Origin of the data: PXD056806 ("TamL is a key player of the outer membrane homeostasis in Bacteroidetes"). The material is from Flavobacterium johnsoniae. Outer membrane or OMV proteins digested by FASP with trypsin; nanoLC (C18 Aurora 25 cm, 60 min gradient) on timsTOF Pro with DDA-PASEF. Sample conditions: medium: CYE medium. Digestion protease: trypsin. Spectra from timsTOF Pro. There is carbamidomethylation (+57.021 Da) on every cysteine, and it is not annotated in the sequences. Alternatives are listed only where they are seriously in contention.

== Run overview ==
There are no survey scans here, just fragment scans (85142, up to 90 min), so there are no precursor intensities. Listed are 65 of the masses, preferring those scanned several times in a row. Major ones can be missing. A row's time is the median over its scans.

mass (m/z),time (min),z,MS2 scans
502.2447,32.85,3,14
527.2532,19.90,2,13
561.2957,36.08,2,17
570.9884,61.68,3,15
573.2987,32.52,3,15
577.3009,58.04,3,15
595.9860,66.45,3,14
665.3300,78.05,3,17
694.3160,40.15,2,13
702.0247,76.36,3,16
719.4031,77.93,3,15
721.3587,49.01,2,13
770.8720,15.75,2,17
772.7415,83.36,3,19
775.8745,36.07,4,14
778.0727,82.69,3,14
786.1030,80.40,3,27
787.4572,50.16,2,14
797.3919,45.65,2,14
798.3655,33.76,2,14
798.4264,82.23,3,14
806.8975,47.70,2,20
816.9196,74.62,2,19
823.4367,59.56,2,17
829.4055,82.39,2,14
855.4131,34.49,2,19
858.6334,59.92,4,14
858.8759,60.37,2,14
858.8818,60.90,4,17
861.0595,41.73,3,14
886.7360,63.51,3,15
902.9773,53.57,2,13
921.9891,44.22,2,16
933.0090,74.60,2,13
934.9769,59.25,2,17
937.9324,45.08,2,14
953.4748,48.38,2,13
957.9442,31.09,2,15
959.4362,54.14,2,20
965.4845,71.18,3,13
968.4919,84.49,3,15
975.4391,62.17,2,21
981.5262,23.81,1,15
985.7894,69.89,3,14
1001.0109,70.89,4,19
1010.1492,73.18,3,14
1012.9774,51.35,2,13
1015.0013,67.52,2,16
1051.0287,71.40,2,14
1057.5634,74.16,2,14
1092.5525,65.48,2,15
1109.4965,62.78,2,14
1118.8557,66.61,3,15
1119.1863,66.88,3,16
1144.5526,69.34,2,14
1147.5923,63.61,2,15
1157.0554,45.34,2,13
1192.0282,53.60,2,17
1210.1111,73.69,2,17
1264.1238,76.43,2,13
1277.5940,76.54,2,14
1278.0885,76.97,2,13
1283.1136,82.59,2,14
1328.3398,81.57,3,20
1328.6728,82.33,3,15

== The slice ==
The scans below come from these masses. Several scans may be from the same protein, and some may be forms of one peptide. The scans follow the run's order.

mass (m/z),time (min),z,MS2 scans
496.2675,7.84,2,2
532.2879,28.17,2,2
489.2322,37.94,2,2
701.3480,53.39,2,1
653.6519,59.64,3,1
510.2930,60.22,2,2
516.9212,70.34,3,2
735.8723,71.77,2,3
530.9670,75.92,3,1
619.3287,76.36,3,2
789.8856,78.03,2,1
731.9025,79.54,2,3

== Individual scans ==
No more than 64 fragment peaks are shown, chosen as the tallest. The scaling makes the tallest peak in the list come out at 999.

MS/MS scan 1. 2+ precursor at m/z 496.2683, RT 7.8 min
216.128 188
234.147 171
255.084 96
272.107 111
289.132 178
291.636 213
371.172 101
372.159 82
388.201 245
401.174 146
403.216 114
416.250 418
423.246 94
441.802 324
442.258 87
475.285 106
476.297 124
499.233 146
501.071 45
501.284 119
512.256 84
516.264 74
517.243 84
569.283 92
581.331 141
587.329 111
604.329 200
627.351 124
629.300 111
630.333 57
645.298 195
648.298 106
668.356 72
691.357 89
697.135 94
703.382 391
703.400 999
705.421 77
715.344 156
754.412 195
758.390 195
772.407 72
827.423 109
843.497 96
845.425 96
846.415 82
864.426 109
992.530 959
Interpreted peaks: y2 234.147, y4 475.285, y5 604.329, y6 703.400, y7++ 416.250, b2 289.132, b3 388.201, b4 517.243, b5 645.298, b6 758.390, b7 845.425, b2-NH3 272.107, b3-NH3 371.172, b4-H2O 499.233, b7-H2O 827.423
Best match: CKVEQISK, probability 99%
Protein: Pseudouridine synthase (Q8RIU2)

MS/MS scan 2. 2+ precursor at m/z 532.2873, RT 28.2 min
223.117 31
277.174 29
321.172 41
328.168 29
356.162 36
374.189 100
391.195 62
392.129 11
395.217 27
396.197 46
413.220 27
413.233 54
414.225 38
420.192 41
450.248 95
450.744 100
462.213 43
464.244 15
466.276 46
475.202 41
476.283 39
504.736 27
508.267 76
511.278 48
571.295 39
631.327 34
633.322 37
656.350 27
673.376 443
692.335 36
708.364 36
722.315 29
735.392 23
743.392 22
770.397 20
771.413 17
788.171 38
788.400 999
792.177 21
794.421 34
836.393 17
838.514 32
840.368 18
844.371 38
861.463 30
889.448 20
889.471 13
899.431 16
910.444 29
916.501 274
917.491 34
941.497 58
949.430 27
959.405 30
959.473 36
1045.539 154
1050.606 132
Interpreted peaks: y3 413.220, y5 673.376, y6 788.400, y7 916.501, b3 391.195, b7 889.448, y3-H2O 395.217, y3-NH3 396.197, y5-NH3 656.350, y6-H2O 770.397, y7-NH3++ 450.248
Best match: FKDFLTHR, probability 98%
Protein: Coenzyme F390 synthetase-like protein (Fjoh_1040, A5FL48)

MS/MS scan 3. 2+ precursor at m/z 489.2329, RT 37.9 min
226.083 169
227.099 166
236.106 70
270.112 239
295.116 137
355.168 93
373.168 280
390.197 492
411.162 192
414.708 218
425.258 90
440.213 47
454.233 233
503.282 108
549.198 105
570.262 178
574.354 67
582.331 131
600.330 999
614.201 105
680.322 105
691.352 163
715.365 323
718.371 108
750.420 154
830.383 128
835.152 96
Interpreted peaks: y3 390.197, y4 503.282, y5 600.330, y6 715.365, y7 830.383, y3-NH3 373.168, y5-H2O 582.331, b5-H2O 570.262, DPLN internal 440.213
Best match: FDDPLNEK, probability 95%
Protein: Hypothetical lipoprotein (Fjoh_1697, A5FJ97)

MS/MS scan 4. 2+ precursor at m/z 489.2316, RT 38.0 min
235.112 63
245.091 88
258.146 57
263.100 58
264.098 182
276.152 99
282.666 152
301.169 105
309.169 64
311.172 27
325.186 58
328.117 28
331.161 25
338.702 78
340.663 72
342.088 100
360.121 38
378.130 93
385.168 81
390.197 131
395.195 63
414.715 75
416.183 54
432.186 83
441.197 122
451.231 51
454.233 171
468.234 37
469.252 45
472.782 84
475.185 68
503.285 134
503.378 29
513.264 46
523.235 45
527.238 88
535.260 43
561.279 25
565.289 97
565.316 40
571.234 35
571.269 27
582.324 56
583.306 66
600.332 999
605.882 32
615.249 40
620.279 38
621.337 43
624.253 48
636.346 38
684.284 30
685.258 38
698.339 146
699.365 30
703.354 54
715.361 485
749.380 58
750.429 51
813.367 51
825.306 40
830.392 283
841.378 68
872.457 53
The same precursor as scan 3 and at about the same time. Shared peaks include that scan's y3, y4, y5, y6 and y7.
Interpreted peaks: y2 276.152, y3 390.197, y4 503.285, y5 600.332, y6 715.361, y7 830.392, b2 263.100, b3 378.130, b4 475.185, y2-H2O 258.146, y5-H2O 582.324, y5-NH3 583.306, y6-NH3 698.339, y7-NH3 813.367, b2-H2O 245.091, b3-H2O 360.121, a2 235.112, PLN internal 325.186, DDPL internal 441.197
Best match: FDDPLNEK, probability 98%
Protein: Hypothetical lipoprotein (Fjoh_1697, A5FJ97)

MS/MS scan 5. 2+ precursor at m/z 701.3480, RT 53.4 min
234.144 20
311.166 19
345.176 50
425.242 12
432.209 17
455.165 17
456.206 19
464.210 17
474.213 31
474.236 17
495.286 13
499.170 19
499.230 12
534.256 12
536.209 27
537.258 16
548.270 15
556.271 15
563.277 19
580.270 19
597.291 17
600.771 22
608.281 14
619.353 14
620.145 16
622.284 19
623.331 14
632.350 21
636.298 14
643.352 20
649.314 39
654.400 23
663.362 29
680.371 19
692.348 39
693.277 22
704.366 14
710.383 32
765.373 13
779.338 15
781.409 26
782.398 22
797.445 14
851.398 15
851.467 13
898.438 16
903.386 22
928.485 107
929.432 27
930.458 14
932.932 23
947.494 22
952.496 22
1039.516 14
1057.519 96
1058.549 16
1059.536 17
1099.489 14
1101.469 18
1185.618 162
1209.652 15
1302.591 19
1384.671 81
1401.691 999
Interpreted peaks: y2 234.144, y5 623.331, y6 710.383, y7 781.409, y8 928.485, y9 1057.519, y10 1185.618, b3 345.176, b4 474.213, b9 1039.516, y11-NH3++ 649.314, b4-H2O 456.206, precursor-H2O++ 692.348, precursor 1401.691, EKEF internal 534.256
Best match: SEKEFASFLESK, probability 99%
Protein: Coenzyme F390 synthetase-like protein (Fjoh_1040, A5FL48)

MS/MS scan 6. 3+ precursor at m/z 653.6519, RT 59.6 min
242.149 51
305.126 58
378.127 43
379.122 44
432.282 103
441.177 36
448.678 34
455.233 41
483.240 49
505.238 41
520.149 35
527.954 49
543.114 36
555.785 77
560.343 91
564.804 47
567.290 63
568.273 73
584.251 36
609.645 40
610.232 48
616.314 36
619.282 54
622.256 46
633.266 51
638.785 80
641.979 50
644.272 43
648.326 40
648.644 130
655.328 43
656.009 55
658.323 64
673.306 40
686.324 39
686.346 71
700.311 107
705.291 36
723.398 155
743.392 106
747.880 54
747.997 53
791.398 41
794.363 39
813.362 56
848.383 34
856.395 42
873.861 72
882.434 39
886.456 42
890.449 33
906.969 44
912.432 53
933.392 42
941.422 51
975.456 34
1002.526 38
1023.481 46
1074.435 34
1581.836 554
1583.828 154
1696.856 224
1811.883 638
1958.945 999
Relative to scan 3, this peptide measures about 981.48 Da heavier. Moved by the same mass: that scan's y5 to 1581.836 (y13 here), y6 to 1696.856 (y14 here), y7 to 1811.883 (y15 here).
Interpreted peaks: y4 432.282, y5 560.343, y6 723.398, y7 886.456, y9++ 564.804, y11++ 686.346, y13 1581.836, y14 1696.856, y15 1811.883, b3 378.127, b11++ 700.311, b14++ 856.395, b8-H2O 941.422, precursor 1958.945, NYY internal 441.177, YYQI internal 568.273
Best match: FDDPLNEKNYYQIATK, probability 98%
Protein: Hypothetical lipoprotein (Fjoh_1697, A5FJ97)

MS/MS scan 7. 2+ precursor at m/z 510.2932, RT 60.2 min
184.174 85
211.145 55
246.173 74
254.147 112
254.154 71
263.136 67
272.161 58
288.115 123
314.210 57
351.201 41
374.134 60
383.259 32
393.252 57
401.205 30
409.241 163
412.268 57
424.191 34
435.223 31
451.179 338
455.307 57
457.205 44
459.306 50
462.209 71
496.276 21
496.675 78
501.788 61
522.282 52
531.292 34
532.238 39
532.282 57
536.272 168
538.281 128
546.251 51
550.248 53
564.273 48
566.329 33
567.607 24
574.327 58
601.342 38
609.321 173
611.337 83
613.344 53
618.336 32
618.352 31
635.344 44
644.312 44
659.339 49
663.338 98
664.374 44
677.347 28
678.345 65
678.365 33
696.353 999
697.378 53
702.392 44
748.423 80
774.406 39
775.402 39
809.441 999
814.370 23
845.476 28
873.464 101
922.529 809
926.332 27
Interpreted peaks: y3 409.241, y4 538.281, y5 609.321, y6 696.353, y7 809.441, y8 922.529, b2 211.145, b6 611.337, b7 774.406, b8 873.464, y6-H2O 678.345, b4-H2O 393.252, a8 845.476, precursor-NH3++ 501.788, ISA-H2O internal 254.147, YV internal 263.136, ISA internal 272.161, SAE internal 288.115, SAEY internal 451.179, b7 iso1 775.402
Best match: PLISAEYVK, probability 99%
Protein: Hypothetical lipoprotein (Fjoh_1697, A5FJ97)

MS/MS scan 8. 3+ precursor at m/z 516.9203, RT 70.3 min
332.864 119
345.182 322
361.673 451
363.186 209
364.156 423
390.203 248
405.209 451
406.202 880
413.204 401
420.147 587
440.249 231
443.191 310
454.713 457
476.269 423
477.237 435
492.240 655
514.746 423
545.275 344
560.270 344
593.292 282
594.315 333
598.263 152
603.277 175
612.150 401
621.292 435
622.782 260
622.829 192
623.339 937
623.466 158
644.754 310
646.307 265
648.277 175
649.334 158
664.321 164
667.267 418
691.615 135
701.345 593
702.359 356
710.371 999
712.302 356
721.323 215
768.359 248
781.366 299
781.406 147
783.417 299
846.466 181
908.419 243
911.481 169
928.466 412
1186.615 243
Compared with scan 5, the neutral mass is about 147.06 Da heavier. Recurring here: scan 5's y5, y6, y7 and y8. Shifted by that mass: that scan's b3 to 492.240 (b4 here).
Interpreted peaks: y3 363.186, y4 476.269, y5 623.339, y6 710.371, y7 781.406, y8 928.466, y12++ 701.345, b4 492.240, b5 621.292, b6 768.359, b5-H2O 603.277, b8-H2O 908.419, b8-H2O++ 454.713, a5 593.292, FLE internal 390.203, KEF internal 405.209
Best match: FSEKEFASFLESK, probability 90%
Protein: Coenzyme F390 synthetase-like protein (Fjoh_1040, A5FL48)

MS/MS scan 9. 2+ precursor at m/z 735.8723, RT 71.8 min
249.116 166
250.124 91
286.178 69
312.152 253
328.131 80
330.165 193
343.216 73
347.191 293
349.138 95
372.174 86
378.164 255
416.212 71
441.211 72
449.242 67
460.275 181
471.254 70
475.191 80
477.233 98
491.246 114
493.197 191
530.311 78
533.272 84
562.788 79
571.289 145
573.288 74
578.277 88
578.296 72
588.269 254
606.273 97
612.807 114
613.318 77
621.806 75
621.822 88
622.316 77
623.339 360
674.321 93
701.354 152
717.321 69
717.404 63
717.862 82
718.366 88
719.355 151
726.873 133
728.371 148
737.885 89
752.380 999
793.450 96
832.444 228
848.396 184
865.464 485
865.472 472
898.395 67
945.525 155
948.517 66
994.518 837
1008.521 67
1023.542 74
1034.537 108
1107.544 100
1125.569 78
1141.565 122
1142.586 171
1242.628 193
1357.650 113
Interpreted peaks: y3 347.191, y4 460.275, y5 623.339, y6 752.380, y7 865.464, y8 994.518, y9 1141.565, y9++ 571.289, y10 1242.628, y10++ 621.822, y11 1357.650, b3 330.165, b4 477.233, b5 606.273, b6 719.355, b7 848.396, y10-H2O++ 612.807, b3-H2O 312.152, b5-H2O 588.269, b6-H2O 701.354, a5 578.277, precursor-H2O++ 726.873, EIE internal 372.174, TFE internal 378.164, TFEI internal 491.246
Best match: LDTFEIEYIAEK, probability 99%
Protein: Coenzyme F390 synthetase-like protein (Fjoh_1040, A5FL48)

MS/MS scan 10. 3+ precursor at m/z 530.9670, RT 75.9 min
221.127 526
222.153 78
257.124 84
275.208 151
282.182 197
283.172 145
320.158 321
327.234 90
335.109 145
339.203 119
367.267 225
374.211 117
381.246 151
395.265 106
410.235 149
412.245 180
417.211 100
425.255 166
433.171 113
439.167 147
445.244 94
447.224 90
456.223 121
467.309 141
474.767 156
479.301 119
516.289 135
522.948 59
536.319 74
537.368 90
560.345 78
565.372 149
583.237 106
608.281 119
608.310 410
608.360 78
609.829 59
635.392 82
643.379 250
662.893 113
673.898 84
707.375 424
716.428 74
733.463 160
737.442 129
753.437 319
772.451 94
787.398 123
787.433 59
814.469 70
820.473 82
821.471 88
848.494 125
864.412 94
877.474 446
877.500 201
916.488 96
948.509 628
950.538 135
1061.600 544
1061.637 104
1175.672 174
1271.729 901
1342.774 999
Interpreted peaks: y2 275.208, y5 608.310, y6 707.375, y7 820.473, y8 877.474, y9 948.509, y9++ 474.767, y10 1061.600, y12 1271.729, y13 1342.774, b3 320.158, b4 417.211, b6 643.379, y13-H2O++ 662.893, b8-H2O 753.437, a2 221.127, API internal 282.182, APII internal 395.265, VSMD internal 433.171, PIIAGI internal 565.372
Best match: TFAPIIAGIVSMDKK, probability 99%
Protein: Membrane-associated protein (SAMN05444388_101489, A0A1M5GND9)

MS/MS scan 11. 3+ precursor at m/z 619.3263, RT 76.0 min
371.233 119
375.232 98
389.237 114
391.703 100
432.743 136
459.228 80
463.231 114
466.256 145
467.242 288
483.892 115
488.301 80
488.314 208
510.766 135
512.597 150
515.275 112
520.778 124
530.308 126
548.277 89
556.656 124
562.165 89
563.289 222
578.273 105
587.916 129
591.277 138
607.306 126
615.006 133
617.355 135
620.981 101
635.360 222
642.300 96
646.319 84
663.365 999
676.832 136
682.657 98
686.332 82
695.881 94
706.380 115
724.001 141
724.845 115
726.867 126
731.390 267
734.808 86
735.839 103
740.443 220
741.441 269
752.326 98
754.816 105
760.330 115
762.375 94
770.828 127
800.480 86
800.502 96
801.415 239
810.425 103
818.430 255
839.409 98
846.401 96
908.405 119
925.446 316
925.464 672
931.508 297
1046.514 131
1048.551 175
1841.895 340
Interpreted peaks: y3 389.237, y4 488.314, y5 617.355, y6 731.390, y7 818.430, y8 931.508, y8++ 466.256, b3 467.242, b5 663.365, b6 810.425, b7 925.464, b7++ 463.231, b9++ 563.289, y3-H2O 371.233, b8-H2O++ 510.766
Best match: YRFPVFDLSNEVLEK, probability 99%
Protein: Coenzyme F390 synthetase-like protein (Fjoh_1040, A5FL48)

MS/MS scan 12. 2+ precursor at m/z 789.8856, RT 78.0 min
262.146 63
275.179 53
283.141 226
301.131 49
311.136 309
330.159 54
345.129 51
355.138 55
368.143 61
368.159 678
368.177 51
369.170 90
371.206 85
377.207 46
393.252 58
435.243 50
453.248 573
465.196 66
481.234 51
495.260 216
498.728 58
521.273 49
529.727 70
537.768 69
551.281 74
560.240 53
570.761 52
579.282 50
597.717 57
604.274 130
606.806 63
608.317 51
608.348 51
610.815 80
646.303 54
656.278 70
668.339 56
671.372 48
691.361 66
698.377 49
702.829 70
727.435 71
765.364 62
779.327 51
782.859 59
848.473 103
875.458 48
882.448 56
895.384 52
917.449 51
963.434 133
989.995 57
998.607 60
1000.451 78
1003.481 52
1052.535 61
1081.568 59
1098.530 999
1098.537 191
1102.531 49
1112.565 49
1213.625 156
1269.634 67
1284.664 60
Interpreted peaks: y4 495.260, y5 608.348, y9 1098.530, b2 311.136, b3 368.159, a2 283.141
Best match: FYGIPMDFIGYQK, probability 90%
Protein: Coenzyme F390 synthetase-like protein (Fjoh_1040, A5FL48)

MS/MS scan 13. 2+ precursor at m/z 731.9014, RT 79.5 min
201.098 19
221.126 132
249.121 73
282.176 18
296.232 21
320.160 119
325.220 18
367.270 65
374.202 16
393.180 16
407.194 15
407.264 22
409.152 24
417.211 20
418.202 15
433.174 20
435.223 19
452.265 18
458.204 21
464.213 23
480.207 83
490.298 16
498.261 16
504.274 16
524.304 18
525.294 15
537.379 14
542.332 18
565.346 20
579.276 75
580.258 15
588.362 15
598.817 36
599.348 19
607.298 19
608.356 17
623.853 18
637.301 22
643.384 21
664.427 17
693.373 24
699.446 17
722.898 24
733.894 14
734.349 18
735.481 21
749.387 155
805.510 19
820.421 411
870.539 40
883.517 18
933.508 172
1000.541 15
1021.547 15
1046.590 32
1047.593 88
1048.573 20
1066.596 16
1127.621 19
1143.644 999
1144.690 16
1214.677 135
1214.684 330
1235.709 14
Against scan 10, the neutral mass is about 128.09 Da lighter. Recurring here: that scan's b3, b4 and b6. Moved by the same mass: scan 10's y5 to 480.207 (y4 here), y6 to 579.276 (y5 here), y8 to 749.387 (y7 here), y9 to 820.421 (y8 here), y10 to 933.508 (y9 here).
Interpreted peaks: y3 393.180, y4 480.207, y5 579.276, y7 749.387, y8 820.421, y9 933.508, y10 1046.590, y11 1143.644, y12 1214.684, b2 249.121, b3 320.160, b4 417.211, b6 643.384, a2 221.126, precursor-H2O++ 722.898, VSMD internal 433.174
Best match: TFAPIIAGIVSMDK, probability 99%
Protein: Membrane-associated protein (SAMN05444388_101489, A0A1M5GND9)

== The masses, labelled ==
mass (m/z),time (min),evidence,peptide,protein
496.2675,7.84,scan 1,CKVEQISK,Pseudouridine synthase (Q8RIU2)
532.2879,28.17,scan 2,FKDFLTHR,Coenzyme F390 synthetase-like protein (A5FL48)
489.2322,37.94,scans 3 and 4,FDDPLNEK,Hypothetical lipoprotein (A5FJ97)
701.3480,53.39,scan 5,SEKEFASFLESK,Coenzyme F390 synthetase-like protein (A5FL48)
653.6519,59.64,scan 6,FDDPLNEKNYYQIATK,Hypothetical lipoprotein (A5FJ97)
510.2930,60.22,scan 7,PLISAEYVK,Hypothetical lipoprotein (A5FJ97)
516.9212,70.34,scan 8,FSEKEFASFLESK,Coenzyme F390 synthetase-like protein (A5FL48)
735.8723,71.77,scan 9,LDTFEIEYIAEK,Coenzyme F390 synthetase-like protein (A5FL48)
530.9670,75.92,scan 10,TFAPIIAGIVSMDKK,Membrane-associated protein (A0A1M5GND9)
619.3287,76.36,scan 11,YRFPVFDLSNEVLEK,Coenzyme F390 synthetase-like protein (A5FL48)
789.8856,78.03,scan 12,FYGIPMDFIGYQK,Coenzyme F390 synthetase-like protein (A5FL48)
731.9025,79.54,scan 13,TFAPIIAGIVSMDK,Membrane-associated protein (A0A1M5GND9)

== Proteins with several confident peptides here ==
- Scans 2, 5, 8, 9, 11 and 12: 6 peptides of Coenzyme F390 synthetase-like protein (Fjoh_1040, A5FL48). These scans cover residues 29-41, 144-156, 159-181 and 378-389 of its 436 residues.
- Scans 3, 4, 6 and 7: 3 peptides of Hypothetical lipoprotein (Fjoh_1697, A5FJ97). These scans cover residues 132-140 and 154-169 of its 284 residues.
- Scans 10 and 13: 2 peptides of Membrane-associated protein (SAMN05444388_101489, A0A1M5GND9). These scans cover residues 145-159 of its 226 residues.